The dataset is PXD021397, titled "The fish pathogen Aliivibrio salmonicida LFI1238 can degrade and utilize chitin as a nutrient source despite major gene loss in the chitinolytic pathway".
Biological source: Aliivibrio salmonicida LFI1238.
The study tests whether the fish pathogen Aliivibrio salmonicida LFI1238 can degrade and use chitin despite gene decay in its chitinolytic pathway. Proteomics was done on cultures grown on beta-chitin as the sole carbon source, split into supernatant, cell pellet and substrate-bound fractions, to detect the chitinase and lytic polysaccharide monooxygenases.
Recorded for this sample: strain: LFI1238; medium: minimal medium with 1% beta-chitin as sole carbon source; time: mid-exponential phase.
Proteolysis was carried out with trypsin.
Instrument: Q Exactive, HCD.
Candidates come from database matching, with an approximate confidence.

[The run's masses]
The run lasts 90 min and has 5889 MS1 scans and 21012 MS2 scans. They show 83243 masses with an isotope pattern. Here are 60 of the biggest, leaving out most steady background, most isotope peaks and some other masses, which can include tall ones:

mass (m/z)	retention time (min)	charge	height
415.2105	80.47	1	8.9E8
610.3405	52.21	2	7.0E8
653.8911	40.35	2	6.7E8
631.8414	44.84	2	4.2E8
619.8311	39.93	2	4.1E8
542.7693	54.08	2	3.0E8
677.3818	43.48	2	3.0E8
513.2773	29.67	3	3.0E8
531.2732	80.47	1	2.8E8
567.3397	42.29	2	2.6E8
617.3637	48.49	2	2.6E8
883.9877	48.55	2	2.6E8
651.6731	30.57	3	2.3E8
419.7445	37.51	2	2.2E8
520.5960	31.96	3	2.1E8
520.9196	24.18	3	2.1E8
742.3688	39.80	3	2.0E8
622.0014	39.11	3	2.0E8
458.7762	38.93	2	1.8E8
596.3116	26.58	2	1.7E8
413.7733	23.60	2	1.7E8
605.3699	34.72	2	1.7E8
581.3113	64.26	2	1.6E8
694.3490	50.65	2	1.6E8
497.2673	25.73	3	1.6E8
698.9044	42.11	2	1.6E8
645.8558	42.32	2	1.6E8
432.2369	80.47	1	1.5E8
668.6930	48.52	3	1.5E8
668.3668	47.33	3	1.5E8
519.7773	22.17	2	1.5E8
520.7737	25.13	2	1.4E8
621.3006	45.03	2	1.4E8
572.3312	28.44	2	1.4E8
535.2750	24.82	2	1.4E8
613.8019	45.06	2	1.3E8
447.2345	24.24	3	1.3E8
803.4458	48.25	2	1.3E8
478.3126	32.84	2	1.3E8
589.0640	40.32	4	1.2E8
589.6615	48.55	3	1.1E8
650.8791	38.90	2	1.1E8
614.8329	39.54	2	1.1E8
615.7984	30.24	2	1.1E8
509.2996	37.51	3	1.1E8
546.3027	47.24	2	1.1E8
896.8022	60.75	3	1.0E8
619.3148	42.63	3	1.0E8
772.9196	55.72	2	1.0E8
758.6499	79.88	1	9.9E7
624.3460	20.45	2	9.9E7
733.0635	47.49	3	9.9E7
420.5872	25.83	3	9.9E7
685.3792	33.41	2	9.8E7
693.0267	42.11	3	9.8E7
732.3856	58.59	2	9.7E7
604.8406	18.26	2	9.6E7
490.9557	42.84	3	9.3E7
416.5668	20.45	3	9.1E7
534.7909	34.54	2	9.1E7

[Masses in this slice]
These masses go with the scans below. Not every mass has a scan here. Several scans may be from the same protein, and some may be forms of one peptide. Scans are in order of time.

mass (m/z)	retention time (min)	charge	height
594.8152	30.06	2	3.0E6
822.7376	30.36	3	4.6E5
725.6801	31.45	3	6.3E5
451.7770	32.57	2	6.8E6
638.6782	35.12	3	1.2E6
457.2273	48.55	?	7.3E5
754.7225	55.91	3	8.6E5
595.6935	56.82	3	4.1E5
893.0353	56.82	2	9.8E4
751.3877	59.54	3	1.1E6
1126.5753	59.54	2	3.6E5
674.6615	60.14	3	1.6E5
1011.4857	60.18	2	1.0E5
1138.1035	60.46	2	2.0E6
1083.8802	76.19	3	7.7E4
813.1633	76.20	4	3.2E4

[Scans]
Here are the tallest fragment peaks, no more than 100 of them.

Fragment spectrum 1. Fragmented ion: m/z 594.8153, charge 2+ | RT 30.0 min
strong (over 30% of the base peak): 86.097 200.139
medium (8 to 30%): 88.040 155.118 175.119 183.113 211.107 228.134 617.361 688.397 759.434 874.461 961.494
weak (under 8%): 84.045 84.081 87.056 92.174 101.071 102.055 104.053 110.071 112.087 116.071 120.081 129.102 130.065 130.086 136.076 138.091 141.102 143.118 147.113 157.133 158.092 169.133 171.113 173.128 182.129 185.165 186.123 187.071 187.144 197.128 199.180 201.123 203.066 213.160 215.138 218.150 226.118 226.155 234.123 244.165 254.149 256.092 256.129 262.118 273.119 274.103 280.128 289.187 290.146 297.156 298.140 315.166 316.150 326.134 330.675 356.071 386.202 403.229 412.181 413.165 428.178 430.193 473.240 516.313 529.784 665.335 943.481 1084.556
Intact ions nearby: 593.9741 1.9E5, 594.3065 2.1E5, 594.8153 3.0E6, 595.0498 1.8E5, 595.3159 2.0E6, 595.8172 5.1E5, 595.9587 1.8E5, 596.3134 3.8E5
Proposed peptide: NLSDAATIIDR (0.99)
From: PEP-utilising enzyme (VSAL_I1726, B6EN01)
Annotation: {"y(1) +R": 175.119, "y(2) +D": 290.146, "y(3) +I": 403.229, "y(4) +I": 516.313, "y(5) +T": 617.361, "y(6) +A": 688.397, "y(7) +A": 759.434, "y(8) +D": 874.461, "y(9) +S": 961.494, "b(2) +NL": 228.134, "b(3) +S": 315.166, "b(4) +D": 430.193, "y(1)-NH3": 158.092, "y(2)-NH3": 273.119, "y(3)-NH3": 386.202, "y(9)-H2O": 943.481, "b(2)-NH3": 211.107, "b(3)-H2O": 297.156, "b(3)-NH3": 298.140, "b(4)-H2O": 412.181, "b(4)-NH3": 413.165, "a(1)": 87.056, "a(2)": 200.139, "LS-CO internal": 173.128, "LS-H2O internal": 183.113, "DA internal": 187.071, "TI-CO internal": 187.144, "TI-H2O internal": 197.128, "LS internal": 201.123, "SD internal": 203.066, "TI internal": 215.138, "SDA-H2O internal": 256.092, "SDA internal": 274.103, "LSD internal": 316.150, "imm(L/I)": 86.097, "imm(D)": 88.040, "imm(R-NH3)": 112.087}

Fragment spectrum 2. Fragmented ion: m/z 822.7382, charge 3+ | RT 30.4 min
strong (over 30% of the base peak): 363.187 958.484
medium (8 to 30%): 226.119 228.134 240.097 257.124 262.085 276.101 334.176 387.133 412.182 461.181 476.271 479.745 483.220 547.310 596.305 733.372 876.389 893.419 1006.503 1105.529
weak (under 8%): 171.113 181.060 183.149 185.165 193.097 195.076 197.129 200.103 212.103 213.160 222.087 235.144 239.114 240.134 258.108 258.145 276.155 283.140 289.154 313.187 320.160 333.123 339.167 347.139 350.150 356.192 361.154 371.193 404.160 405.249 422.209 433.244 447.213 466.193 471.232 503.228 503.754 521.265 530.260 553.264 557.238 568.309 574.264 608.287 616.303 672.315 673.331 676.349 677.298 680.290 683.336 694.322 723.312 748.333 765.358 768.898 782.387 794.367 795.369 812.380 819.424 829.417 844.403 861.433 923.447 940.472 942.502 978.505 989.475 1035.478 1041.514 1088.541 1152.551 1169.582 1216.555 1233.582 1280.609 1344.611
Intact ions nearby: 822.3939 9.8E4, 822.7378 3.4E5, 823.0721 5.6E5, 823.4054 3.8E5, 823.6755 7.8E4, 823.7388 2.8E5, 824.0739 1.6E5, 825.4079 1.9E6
Proposed peptide: IGYVNM(ox)AQIVQQM(ox)PQGEAISEK (0.99)
From: Chaperone protein skp (VSAL_I2418, B6EK48)
Annotation: {"y(2) +EK": 276.155, "y(3) +S": 363.187, "y(4) +I": 476.271, "y(5) +A": 547.310, "y(6) +E": 676.349, "y(7) +G": 733.372, "y(8) +Q": 861.433, "y(9) +P": 958.484, "y(9)++": 479.745, "y(10) +M(ox)": 1105.529, "y(10)++": 553.264, "y(11) +Q": 1233.582, "b(2) +IG": 171.113, "b(3) +Y": 334.176, "b(4) +V": 433.244, "b(6) +NM(ox)": 694.322, "b(7) +A": 765.358, "b(8) +Q": 893.419, "b(9) +I": 1006.503, "y(2)-H2O": 258.145, "y(8)-NH3": 844.403, "y(9)-H2O": 940.472, "y(9)-NH3++": 471.232, "y(10)-CH4SO": 1041.514, "y(10)-CH4SO++": 521.265, "y(11)-CH4SO": 1169.582, "y(11)-NH3": 1216.555, "y(11)-H2O++": 608.287, "y(12)-NH3": 1344.611, "y(12)-H2O++": 672.315, "b(5)-NH3": 530.260, "b(6)-NH3": 677.298, "b(7)-NH3": 748.333, "b(8)-CH4SO": 829.417, "b(8)-NH3": 876.389, "b(9)-CH4SO": 942.502, "b(9)-NH3": 989.475, "b(10)-NH3": 1088.541, "a(4)": 405.249, "a(9)": 978.505, "IV-CO internal": 185.165, "AQ internal": 200.103, "IV internal": 213.160, "PQ internal": 226.119, "VQ internal": 228.134, "GEA-H2O internal": 240.097, "QQ internal": 257.124, "GEA internal": 258.108, "NM(ox) internal": 262.085, "QM(ox) internal": 276.101, "PQG internal": 283.140, "AQI internal": 313.187, "GYV internal": 320.160, "NM(ox)A internal": 333.123, "M(ox)AQ internal": 347.139, "VQQ internal": 356.192, "VNM(ox) internal": 361.154, "GEAI internal": 371.193, "QQM(ox) internal": 404.160, "PQGE internal": 412.182, "NM(ox)AQ internal": 461.181, "PQGEA internal": 483.220, "VQQM(ox) internal": 503.228, "PQGEAI internal": 596.305}

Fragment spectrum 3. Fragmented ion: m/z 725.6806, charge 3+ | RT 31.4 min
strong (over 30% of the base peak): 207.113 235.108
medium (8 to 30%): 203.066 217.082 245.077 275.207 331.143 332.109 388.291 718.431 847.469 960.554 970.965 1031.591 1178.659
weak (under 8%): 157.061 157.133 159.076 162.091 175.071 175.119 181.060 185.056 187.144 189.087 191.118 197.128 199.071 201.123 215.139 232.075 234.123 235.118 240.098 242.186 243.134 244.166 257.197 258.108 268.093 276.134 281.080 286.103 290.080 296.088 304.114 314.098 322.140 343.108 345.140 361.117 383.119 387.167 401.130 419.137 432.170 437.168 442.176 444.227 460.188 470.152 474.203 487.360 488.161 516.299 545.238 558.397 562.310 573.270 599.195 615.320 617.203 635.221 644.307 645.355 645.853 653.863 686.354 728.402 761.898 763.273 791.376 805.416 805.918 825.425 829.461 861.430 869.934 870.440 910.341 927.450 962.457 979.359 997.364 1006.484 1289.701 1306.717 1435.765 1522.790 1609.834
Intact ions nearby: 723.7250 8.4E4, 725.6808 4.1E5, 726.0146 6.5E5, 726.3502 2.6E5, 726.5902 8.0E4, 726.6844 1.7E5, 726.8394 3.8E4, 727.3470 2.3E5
Proposed peptide: YASDESSEQFALEC(cam)AVIKK (0.99)
From: PEP-utilising enzyme (VSAL_I1726, B6EN01)
Annotation: {"y(2) +KK": 275.207, "y(3) +I": 388.291, "y(4) +V": 487.360, "y(5) +A": 558.397, "y(6) +C(cam)": 718.431, "y(7) +E": 847.469, "y(8) +L": 960.554, "y(9) +A": 1031.591, "y(9)++": 516.299, "y(10) +F": 1178.659, "y(11) +Q": 1306.717, "y(11)++": 653.863, "y(12) +E": 1435.765, "y(13) +S": 1522.790, "y(13)++": 761.898, "y(14) +S": 1609.834, "y(14)++": 805.416, "y(15)++ +E": 869.934, "y(16)++ +D": 927.450, "y(17)++ +S": 970.965, "y(18)++ +A": 1006.484, "b(2) +YA": 235.108, "b(3) +S": 322.140, "b(4) +D": 437.168, "y(2)-H2O": 257.197, "y(7)-H2O": 829.461, "y(11)-NH3": 1289.701, "y(11)-NH3++": 645.355, "y(15)-NH3++": 861.430, "y(17)-NH3++": 962.457, "b(9)-H2O": 979.359, "a(2)": 207.113, "SS-H2O internal": 157.061, "AS internal": 159.076, "SS internal": 175.071, "SD-H2O internal": 185.056, "ES-CO internal": 189.087, "ES-H2O internal": 199.071, "SD internal": 203.066, "LE-CO internal": 215.139, "ES internal": 217.082, "C(cam)A internal": 232.075, "EQ-H2O internal": 240.098, "IK internal": 242.186, "LE internal": 243.134, "DE internal": 245.077, "EQ internal": 258.108, "QF internal": 276.134, "ESS-H2O internal": 286.103, "EC(cam) internal": 290.080, "ESS internal": 304.114, "SDE-H2O internal": 314.098, "C(cam)AV internal": 331.143, "SDE internal": 332.109, "EC(cam)A-H2O internal": 343.108, "SEQ internal": 345.140, "EC(cam)A internal": 361.117, "SSEQ internal": 432.170, "C(cam)AVI internal": 444.227, "EC(cam)AV internal": 460.188, "ALEC(cam) internal": 474.203, "y(11)-NH3++ isotope": 645.853, "y(14)++ isotope": 805.918, "y(15)++ isotope": 870.440}

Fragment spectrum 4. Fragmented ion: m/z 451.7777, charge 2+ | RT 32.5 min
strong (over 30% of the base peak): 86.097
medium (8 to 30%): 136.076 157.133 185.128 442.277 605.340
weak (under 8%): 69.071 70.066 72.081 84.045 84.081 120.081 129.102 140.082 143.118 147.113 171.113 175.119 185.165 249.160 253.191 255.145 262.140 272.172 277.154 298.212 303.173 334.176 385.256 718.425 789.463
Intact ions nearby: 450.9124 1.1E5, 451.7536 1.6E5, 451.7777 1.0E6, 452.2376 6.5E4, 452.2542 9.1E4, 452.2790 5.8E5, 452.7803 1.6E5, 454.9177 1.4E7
Proposed peptide: LAIYGLPR (0.99)
From: PEP-utilising enzyme (VSAL_I1726, B6EN01)
Annotation: {"y(1) +R": 175.119, "y(2) +P": 272.172, "y(3) +L": 385.256, "y(4) +G": 442.277, "y(5) +Y": 605.340, "y(5)++": 303.173, "y(6) +I": 718.425, "y(7) +A": 789.463, "b(2) +LA": 185.128, "b(3) +I": 298.212, "y(2)-NH3": 255.145, "a(2)": 157.133, "GL-CO internal": 143.118, "GL internal": 171.113, "IY-CO internal": 249.160, "IY internal": 277.154, "IYG internal": 334.176, "imm(P)": 70.066, "imm(L/I)": 86.097, "imm(Y)": 136.076}

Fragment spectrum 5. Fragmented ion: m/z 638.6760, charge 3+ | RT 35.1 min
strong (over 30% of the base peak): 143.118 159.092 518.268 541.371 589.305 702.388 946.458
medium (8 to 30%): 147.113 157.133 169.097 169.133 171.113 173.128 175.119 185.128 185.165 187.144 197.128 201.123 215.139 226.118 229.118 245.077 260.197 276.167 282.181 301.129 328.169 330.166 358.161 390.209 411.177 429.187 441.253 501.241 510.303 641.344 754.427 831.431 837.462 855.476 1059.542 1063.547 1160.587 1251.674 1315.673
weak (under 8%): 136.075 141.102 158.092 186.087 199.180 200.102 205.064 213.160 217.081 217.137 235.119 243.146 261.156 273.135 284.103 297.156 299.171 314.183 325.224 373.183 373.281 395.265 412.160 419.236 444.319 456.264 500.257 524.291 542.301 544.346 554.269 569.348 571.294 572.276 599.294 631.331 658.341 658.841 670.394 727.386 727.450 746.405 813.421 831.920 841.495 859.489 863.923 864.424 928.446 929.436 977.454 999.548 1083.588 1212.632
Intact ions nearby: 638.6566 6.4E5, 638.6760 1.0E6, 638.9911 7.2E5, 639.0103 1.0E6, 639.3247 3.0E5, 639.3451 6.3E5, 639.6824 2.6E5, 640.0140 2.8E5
Proposed peptide: ANKPVMITIDELAQNTR (0.99)
From: PEP-utilising enzyme (VSAL_I1726, B6EN01)
Annotation: {"y(1) +R": 175.119, "y(2) +T": 276.167, "y(3) +N": 390.209, "y(4) +Q": 518.268, "y(5) +A": 589.305, "y(6) +L": 702.388, "y(7) +E": 831.431, "y(8) +D": 946.458, "y(9) +I": 1059.542, "y(10) +T": 1160.587, "b(2) +AN": 186.087, "b(3) +K": 314.183, "b(5) +PV": 510.303, "b(6) +M": 641.344, "b(7) +I": 754.427, "b(8) +T": 855.476, "b(10) +ID": 1083.588, "b(10)++": 542.301, "b(11) +E": 1212.632, "y(3)-NH3": 373.183, "y(4)-H2O": 500.257, "y(4)-NH3": 501.241, "y(5)-H2O": 571.294, "y(5)-NH3": 572.276, "y(7)-H2O": 813.421, "y(8)-H2O": 928.446, "y(8)-NH3": 929.436, "b(3)-NH3": 297.156, "b(8)-H2O": 837.462, "b(8)-H2O++": 419.236, "a(2)": 158.092, "LA-CO internal": 157.133, "PV-CO internal": 169.133, "LA internal": 185.128, "IT-CO internal": 187.144, "PV internal": 197.128, "AQ internal": 200.102, "ID-CO internal": 201.123, "IT internal": 215.139, "DE-CO internal": 217.081, "ID internal": 229.118, "NK internal": 243.146, "DE internal": 245.077, "KPV internal": 325.224, "PVM internal": 328.169, "TID internal": 330.166, "IDE internal": 358.161, "PVMI internal": 441.253, "KPVM internal": 456.264}
Probable second peptide in the scan: GIQYHPETM(ox)NWPAILK/3 at m/z 638.66, with y(1) 147.113, b(2) 171.113, y(2) 260.197, b(3) 299.171, y(3) 373.281, y(4) 444.319, y(5) 541.371, b(5) 599.294, y(6) 727.450, y(7) 841.495, y(11) 1315.673

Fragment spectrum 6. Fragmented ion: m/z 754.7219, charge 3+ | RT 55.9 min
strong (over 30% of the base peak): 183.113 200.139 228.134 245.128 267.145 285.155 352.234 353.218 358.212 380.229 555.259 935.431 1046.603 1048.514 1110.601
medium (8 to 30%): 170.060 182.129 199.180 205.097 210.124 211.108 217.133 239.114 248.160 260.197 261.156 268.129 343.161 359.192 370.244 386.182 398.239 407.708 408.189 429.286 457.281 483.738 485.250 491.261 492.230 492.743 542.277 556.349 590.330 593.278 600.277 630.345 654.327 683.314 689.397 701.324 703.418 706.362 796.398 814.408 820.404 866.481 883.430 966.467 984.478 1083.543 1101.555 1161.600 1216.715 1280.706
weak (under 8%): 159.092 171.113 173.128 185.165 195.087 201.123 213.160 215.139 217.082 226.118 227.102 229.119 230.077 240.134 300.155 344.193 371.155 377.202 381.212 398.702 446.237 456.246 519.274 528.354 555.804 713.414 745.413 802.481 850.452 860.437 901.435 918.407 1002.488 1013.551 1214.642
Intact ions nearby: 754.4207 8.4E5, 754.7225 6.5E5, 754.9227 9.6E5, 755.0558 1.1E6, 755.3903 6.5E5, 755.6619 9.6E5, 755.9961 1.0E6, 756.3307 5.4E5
Proposed peptide: THFVDTLSTVILDNITDETK (0.99)
From: PEP-utilising enzyme (VSAL_I1726, B6EN01)
Annotation: {"y(2) +TK": 248.160, "y(3) +E": 377.202, "y(4) +D": 492.230, "y(5) +T": 593.278, "y(6) +I": 706.362, "y(7) +N": 820.404, "y(8) +D": 935.431, "y(9) +L": 1048.514, "y(10) +I": 1161.600, "b(2) +TH": 239.114, "b(3) +F": 386.182, "b(4) +V": 485.250, "b(5) +D": 600.277, "b(6) +T": 701.324, "b(7) +L": 814.408, "b(7)++": 407.708, "b(8) +S": 901.435, "b(9) +T": 1002.488, "b(10) +V": 1101.555, "b(11) +I": 1214.642, "y(3)-H2O": 359.192, "y(8)-NH3": 918.407, "b(6)-H2O": 683.314, "b(7)-H2O": 796.398, "b(7)-H2O++": 398.702, "b(8)-H2O": 883.430, "b(9)-H2O": 984.478, "b(9)-H2O++": 492.743, "b(10)-H2O": 1083.543, "b(10)-H2O++": 542.277, "LDN internal": 343.161, "ILDN internal": 456.246}
Probable second peptide in the scan: QVGIPFIVVFM(ox)NK/2 at m/z 754.42, with b(2) 228.134, y(2) 261.156, b(3) 285.155, b(4) 398.239, y(3) 408.189, y(4) 555.259, y(5) 654.327, y(7) 866.481, y(8) 1013.551, y(9) 1110.601, y(11) 1280.706

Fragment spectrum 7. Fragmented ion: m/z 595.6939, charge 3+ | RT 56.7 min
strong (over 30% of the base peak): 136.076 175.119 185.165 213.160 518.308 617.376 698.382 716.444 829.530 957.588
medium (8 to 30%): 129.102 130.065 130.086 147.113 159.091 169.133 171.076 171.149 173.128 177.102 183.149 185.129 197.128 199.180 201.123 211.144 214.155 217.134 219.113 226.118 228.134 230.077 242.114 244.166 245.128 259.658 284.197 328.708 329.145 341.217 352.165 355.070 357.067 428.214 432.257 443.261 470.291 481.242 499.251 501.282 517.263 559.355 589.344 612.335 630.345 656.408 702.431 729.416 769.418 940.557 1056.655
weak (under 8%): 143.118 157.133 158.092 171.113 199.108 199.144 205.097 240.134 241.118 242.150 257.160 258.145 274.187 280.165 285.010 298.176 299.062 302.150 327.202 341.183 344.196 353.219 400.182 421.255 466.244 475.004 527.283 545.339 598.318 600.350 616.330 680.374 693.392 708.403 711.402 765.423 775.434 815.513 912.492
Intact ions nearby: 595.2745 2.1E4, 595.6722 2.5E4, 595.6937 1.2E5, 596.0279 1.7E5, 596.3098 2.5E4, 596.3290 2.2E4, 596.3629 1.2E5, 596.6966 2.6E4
Proposed peptide: VIASTSAVVQIVVPFVR (0.99)
From: PEP-utilising enzyme (VSAL_I1726, B6EN01)
Annotation: {"y(1) +R": 175.119, "y(2) +V": 274.187, "y(3) +F": 421.255, "y(4) +P": 518.308, "y(4)++": 259.658, "y(5) +V": 617.376, "y(6) +V": 716.444, "y(7) +I": 829.530, "y(8) +Q": 957.588, "y(9) +V": 1056.655, "b(2) +VI": 213.160, "b(3) +A": 284.197, "b(7)": 630.345, "b(8) +V": 729.416, "y(1)-NH3": 158.092, "y(2)-NH3": 257.160, "y(4)-NH3": 501.282, "y(5)-NH3": 600.350, "y(8)-NH3": 940.557, "b(4)-H2O": 353.219, "b(7)-H2O": 612.335, "b(8)-H2O": 711.402, "a(2)": 185.165, "AV-CO internal": 143.118, "IA-CO internal": 157.133, "VP-CO internal": 169.133, "AV internal": 171.113, "VV-CO internal": 171.149, "IA internal": 185.129, "VP internal": 197.128, "VV internal": 199.144, "QI-CO internal": 214.155, "PF-CO internal": 217.134, "VQ internal": 228.134, "SAV-H2O internal": 240.134, "QI internal": 242.150, "PF internal": 245.128, "SAV internal": 258.145, "VVQ internal": 327.202, "VQI internal": 341.217, "VPF internal": 344.196}

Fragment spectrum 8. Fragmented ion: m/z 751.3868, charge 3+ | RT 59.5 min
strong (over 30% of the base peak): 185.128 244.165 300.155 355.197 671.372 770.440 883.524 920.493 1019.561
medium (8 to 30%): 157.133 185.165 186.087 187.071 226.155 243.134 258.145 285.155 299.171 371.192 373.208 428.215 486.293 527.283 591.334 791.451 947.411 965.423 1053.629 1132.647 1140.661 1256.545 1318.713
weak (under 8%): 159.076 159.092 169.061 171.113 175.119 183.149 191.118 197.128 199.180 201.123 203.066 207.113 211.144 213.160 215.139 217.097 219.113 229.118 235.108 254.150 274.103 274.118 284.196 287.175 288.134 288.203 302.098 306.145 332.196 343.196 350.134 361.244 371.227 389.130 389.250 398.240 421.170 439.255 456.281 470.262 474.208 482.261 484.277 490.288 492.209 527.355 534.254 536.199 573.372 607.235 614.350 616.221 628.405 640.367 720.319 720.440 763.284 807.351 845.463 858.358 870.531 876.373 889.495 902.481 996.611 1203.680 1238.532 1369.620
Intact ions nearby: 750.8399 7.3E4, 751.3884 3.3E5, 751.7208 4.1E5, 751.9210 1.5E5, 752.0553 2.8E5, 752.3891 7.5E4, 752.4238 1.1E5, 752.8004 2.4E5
Proposed peptide: IAFSDADSSAFSGLLVGQLEPK (0.99)
From: PEP-utilising enzyme (VSAL_I1726, B6EN01)
Annotation: {"y(2) +PK": 244.165, "y(3) +E": 373.208, "y(4) +L": 486.293, "y(5) +Q": 614.350, "y(6) +G": 671.372, "y(7) +V": 770.440, "y(8) +L": 883.524, "y(9) +L": 996.611, "y(10) +G": 1053.629, "y(11) +S": 1140.661, "b(2) +IA": 185.128, "b(3) +F": 332.196, "b(5) +SD": 534.254, "b(7) +AD": 720.319, "b(8) +S": 807.351, "b(10) +SA": 965.423, "b(13) +FSG": 1256.545, "b(14) +L": 1369.620, "y(2)-H2O": 226.155, "y(3)-H2O": 355.197, "b(9)-H2O": 876.373, "b(10)-H2O": 947.411, "b(13)-H2O": 1238.532, "a(2)": 157.133, "SA internal": 159.076, "GL internal": 171.113, "LV-CO internal": 185.165, "GQ internal": 186.087, "DA internal": 187.071, "AF-CO internal": 191.118, "SD internal": 203.066, "FS-CO internal": 207.113, "LV internal": 213.160, "LE-CO internal": 215.139, "FS-H2O internal": 217.097, "AF internal": 219.113, "FS internal": 235.108, "LE internal": 243.134, "SGL internal": 258.145, "SDA internal": 274.103, "GLL internal": 284.196, "VGQ internal": 285.155, "AFS-H2O internal": 288.134, "GQL internal": 299.171, "DAD internal": 302.098, "AFS internal": 306.145, "FSD internal": 350.134, "SGLL internal": 371.227, "SDAD internal": 389.130, "LVGQ internal": 398.240, "AFSD internal": 421.170, "GQLE internal": 428.215}
Probable second peptide in the scan: ALDALVETVTETLK/2 at m/z 751.92, with b(3) 300.155, y(3) 361.244, b(4) 371.192, b(5) 484.277, y(4) 490.288, y(5) 591.334, y(7) 791.451, y(8) 920.493, y(9) 1019.561, y(10) 1132.647, y(11) 1203.680, y(12) 1318.713

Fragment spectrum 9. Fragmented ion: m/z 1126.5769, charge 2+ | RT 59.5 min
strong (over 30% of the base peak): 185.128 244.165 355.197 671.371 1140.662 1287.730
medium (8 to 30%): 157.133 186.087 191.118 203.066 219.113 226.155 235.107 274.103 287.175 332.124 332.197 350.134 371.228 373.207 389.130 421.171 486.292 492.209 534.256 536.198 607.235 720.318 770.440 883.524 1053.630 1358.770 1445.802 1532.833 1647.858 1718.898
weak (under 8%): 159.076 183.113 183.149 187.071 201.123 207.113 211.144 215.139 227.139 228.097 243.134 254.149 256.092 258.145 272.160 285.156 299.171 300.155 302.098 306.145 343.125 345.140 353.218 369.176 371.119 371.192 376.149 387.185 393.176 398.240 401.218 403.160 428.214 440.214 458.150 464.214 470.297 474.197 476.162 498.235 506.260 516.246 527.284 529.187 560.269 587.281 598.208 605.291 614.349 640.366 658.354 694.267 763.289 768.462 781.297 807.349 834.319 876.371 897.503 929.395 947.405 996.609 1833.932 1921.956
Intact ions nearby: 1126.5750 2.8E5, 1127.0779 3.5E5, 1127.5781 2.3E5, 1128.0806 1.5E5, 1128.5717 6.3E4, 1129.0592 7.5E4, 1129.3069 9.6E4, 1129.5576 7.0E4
Same neutral mass as scan 8, at another charge and at about the same time. The peaks in common include scan 8's y(4), y(5), y(6), y(7), y(8), y(9), y(10) and y(11).
Proposed peptide: IAFSDADSSAFSGLLVGQLEPK (0.99)
From: PEP-utilising enzyme (VSAL_I1726, B6EN01)
Annotation: {"y(2) +PK": 244.165, "y(3) +E": 373.207, "y(4) +L": 486.292, "y(5) +Q": 614.349, "y(6) +G": 671.371, "y(7) +V": 770.440, "y(8) +L": 883.524, "y(9) +L": 996.609, "y(10) +G": 1053.630, "y(11) +S": 1140.662, "y(12) +F": 1287.730, "y(13) +A": 1358.770, "y(14) +S": 1445.802, "y(15) +S": 1532.833, "y(16) +D": 1647.858, "y(17) +A": 1718.898, "y(18) +D": 1833.932, "b(2) +IA": 185.128, "b(3) +F": 332.197, "b(5) +SD": 534.256, "b(6) +A": 605.291, "b(7) +D": 720.318, "b(8) +S": 807.349, "y(2)-H2O": 226.155, "y(2)-NH3": 227.139, "y(3)-H2O": 355.197, "b(4)-H2O": 401.218, "b(5)-H2O": 516.246, "b(6)-H2O": 587.281, "b(9)-H2O": 876.371, "b(10)-H2O": 947.405, "a(2)": 157.133, "a(5)": 506.260, "SA internal": 159.076, "GQ internal": 186.087, "DA internal": 187.071, "AF-CO internal": 191.118, "SD internal": 203.066, "FS-CO internal": 207.113, "LE-CO internal": 215.139, "AF internal": 219.113, "FS internal": 235.107, "LE internal": 243.134, "SDA-H2O internal": 256.092, "SGL internal": 258.145, "SDA internal": 274.103, "VGQ internal": 285.156, "GQL internal": 299.171, "DAD internal": 302.098, "AFS internal": 306.145, "FSD-H2O internal": 332.124, "FSD internal": 350.134, "QLE internal": 371.192, "SGLL internal": 371.228, "SDAD internal": 389.130, "SSAF internal": 393.176, "LVGQ internal": 398.240, "AFSD internal": 421.171, "GQLE internal": 428.214}

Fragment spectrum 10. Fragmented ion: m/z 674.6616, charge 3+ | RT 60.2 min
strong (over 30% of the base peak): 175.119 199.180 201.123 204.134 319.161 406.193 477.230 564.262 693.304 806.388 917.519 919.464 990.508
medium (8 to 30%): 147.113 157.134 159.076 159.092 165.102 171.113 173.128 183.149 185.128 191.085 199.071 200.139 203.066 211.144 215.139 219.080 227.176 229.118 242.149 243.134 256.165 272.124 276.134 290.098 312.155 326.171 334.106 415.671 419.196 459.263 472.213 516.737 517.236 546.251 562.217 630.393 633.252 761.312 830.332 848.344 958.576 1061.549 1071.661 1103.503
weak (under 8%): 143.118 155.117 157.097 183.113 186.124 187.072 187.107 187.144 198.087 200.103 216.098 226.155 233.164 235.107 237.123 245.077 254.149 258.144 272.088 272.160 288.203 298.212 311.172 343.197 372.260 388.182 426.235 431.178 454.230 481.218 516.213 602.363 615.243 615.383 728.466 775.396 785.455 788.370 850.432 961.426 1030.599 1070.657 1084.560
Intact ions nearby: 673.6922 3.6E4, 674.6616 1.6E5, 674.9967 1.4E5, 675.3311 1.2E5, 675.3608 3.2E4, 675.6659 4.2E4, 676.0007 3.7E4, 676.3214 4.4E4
Proposed peptide: MSDIDAQSLAAIIESASDGK (0.99)
From: PEP-utilising enzyme (VSAL_I1726, B6EN01)
Annotation: {"y(1) +K": 147.113, "y(2) +G": 204.134, "y(3) +D": 319.161, "y(4) +S": 406.193, "y(5) +A": 477.230, "y(6) +S": 564.262, "y(7) +E": 693.304, "y(8) +I": 806.388, "y(9) +I": 919.464, "y(10) +A": 990.508, "y(11) +A": 1061.549, "b(2) +MS": 219.080, "b(3) +D": 334.106, "b(5) +ID": 562.217, "b(6) +A": 633.252, "b(7) +Q": 761.312, "b(8) +S": 848.344, "b(9) +L": 961.426, "b(11) +AA": 1103.503, "y(2)-H2O": 186.124, "y(2)-NH3": 187.107, "y(4)-H2O": 388.182, "y(6)-H2O": 546.251, "y(8)-H2O": 788.370, "b(6)-H2O": 615.243, "b(8)-H2O": 830.332, "a(2)": 191.085, "LA-CO internal": 157.134, "SA internal": 159.076, "SL-CO internal": 173.128, "SL-H2O internal": 183.113, "LA internal": 185.128, "DA internal": 187.072, "QS-H2O internal": 198.087, "II-CO internal": 199.180, "AQ internal": 200.103, "SL internal": 201.123, "SD internal": 203.066, "IE-CO internal": 215.139, "QS internal": 216.098, "II internal": 227.176, "DI internal": 229.118, "IE internal": 243.134, "SLA-H2O internal": 254.149, "LAA internal": 256.165, "SLA internal": 272.160, "AII internal": 298.212, "SLAA internal": 343.197, "SDID internal": 431.178}

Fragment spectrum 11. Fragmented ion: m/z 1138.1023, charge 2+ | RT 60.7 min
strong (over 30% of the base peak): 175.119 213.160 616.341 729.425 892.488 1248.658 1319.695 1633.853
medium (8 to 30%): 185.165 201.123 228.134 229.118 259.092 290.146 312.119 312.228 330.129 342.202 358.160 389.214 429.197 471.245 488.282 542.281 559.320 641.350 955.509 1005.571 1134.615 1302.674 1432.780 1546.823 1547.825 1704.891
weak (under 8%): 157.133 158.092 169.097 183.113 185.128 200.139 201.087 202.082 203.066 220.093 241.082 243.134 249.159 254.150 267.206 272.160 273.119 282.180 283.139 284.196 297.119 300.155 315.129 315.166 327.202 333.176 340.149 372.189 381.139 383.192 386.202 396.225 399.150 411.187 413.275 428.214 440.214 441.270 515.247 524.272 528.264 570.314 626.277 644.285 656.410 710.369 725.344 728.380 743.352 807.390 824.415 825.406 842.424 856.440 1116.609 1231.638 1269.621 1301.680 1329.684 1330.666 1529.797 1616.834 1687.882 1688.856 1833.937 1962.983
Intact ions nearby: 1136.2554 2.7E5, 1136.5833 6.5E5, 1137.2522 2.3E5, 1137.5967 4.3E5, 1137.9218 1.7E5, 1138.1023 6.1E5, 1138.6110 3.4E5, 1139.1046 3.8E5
Proposed peptide: none found
Several fragments fit a peptide of similar m/z: VLVEEASNIANELYLGAVVDR/2 at m/z 1137.60, with y(1) 175.119, b(2) 213.160, y(2) 290.146, b(3) 312.228, y(3) 389.214, b(4) 441.270, y(4) 488.282, y(5) 559.320, b(5) 570.314, y(6) 616.341, b(6) 641.350, b(7) 728.380, y(7) 729.425, b(8) 842.424, y(8) 892.488, b(9) 955.509, y(9) 1005.571, y(10) 1134.615, y(11) 1248.658, y(12) 1319.695, y(13) 1432.780, y(14) 1546.823, y(15) 1633.853, y(16) 1704.891, y(17) 1833.937, y(18) 1962.983

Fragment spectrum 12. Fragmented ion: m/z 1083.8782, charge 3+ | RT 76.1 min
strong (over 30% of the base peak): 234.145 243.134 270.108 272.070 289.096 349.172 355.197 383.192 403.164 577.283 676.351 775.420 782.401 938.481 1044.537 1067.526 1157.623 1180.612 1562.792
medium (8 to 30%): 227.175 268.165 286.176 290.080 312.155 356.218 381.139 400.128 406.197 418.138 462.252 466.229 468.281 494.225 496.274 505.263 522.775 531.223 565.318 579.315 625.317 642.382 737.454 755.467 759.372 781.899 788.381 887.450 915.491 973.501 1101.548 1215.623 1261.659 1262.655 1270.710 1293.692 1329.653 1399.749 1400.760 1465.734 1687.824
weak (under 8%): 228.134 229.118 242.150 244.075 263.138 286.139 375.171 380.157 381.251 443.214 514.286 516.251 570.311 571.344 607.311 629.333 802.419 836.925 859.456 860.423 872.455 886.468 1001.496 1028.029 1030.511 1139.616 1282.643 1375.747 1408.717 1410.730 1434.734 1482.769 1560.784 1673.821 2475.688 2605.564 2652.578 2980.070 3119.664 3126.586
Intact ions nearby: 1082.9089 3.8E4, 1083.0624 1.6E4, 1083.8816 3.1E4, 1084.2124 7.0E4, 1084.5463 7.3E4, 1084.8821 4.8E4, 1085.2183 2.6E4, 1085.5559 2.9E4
Proposed peptide: LATLDKLC(cam)EILEC(cam)QPGDILEYVVDLDSK (0.99)
From: HTH-type transcriptional regulator (VSAL_I1216, B6EJN6)
Annotation: {"y(2) +SK": 234.145, "y(3) +D": 349.172, "y(4) +L": 462.252, "y(5) +D": 577.283, "y(6) +V": 676.351, "y(7) +V": 775.420, "y(8) +Y": 938.481, "y(9) +E": 1067.526, "y(10) +L": 1180.612, "y(11) +I": 1293.692, "y(12) +D": 1408.717, "y(13) +G": 1465.734, "y(14) +P": 1562.792, "y(14)++": 781.899, "b(3) +LAT": 286.176, "b(5) +LD": 514.286, "b(6) +K": 642.382, "b(7) +L": 755.467, "b(8) +C(cam)": 915.491, "b(9) +E": 1044.537, "b(9)++": 522.775, "b(10) +I": 1157.623, "b(10)++": 579.315, "b(11) +L": 1270.710, "b(12) +E": 1399.749, "b(14) +C(cam)Q": 1687.824, "y(15)-NH3": 1673.821, "y(15)-H2O++": 836.925, "b(3)-H2O": 268.165, "b(4)-H2O": 381.251, "b(5)-H2O": 496.274, "b(7)-H2O": 737.454, "b(10)-H2O": 1139.616, "b(10)-H2O++": 570.311, "IL internal": 227.175, "LD internal": 229.118, "EI internal": 243.134, "YV internal": 263.138, "PGD internal": 270.108, "C(cam)E-H2O internal": 272.070, "GDI internal": 286.139, "C(cam)Q internal": 289.096, "C(cam)E internal": 290.080, "EIL internal": 356.218, "PGDI internal": 383.192, "EC(cam)Q-H2O internal": 400.128, "LC(cam)E internal": 403.164, "LEY internal": 406.197, "EC(cam)Q internal": 418.138, "VDLD internal": 443.214, "LEYV internal": 505.263, "LC(cam)EI internal": 516.251, "LEC(cam)Q internal": 531.223, "PGDILE internal": 625.317, "y(14)++ isotope": 782.401, "b(12) isotope": 1400.760}

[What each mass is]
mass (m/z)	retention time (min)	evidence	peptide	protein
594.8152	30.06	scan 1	NLSDAATIIDR	PEP-utilising enzyme (B6EN01)
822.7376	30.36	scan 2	IGYVNM(ox)AQIVQQM(ox)PQGEAISEK	Chaperone protein skp (B6EK48)
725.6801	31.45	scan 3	YASDESSEQFALEC(cam)AVIKK	PEP-utilising enzyme (B6EN01)
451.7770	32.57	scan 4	LAIYGLPR	PEP-utilising enzyme (B6EN01)
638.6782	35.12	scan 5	ANKPVMITIDELAQNTR	PEP-utilising enzyme (B6EN01)
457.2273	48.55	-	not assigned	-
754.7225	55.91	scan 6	THFVDTLSTVILDNITDETK	PEP-utilising enzyme (B6EN01)
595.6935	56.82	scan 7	VIASTSAVVQIVVPFVR	PEP-utilising enzyme (B6EN01)
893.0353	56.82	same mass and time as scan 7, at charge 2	VIASTSAVVQIVVPFVR	PEP-utilising enzyme (B6EN01)
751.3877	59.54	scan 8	IAFSDADSSAFSGLLVGQLEPK	PEP-utilising enzyme (B6EN01)
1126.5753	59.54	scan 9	IAFSDADSSAFSGLLVGQLEPK	PEP-utilising enzyme (B6EN01)
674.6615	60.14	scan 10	MSDIDAQSLAAIIESASDGK	PEP-utilising enzyme (B6EN01)
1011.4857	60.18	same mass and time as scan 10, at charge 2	MSDIDAQSLAAIIESASDGK	PEP-utilising enzyme (B6EN01)
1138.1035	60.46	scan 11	not assigned	-
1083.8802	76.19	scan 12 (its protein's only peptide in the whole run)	LATLDKLC(cam)EILEC(cam)QPGDILEYVVDLDSK	HTH-type transcriptional regulator (B6EJN6) (rests on one peptide)
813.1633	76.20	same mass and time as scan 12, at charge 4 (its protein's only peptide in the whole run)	LATLDKLC(cam)EILEC(cam)QPGDILEYVVDLDSK	HTH-type transcriptional regulator (B6EJN6) (rests on one peptide)

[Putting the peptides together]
- Scans 1, 3, 4, 5, 6, 7, 8, 9 and 10: 8 peptides of PEP-utilising enzyme (VSAL_I1726, B6EN01). These scans cover residues 53-92, 96-117, 131-185 and 261-277 of its 294 residues.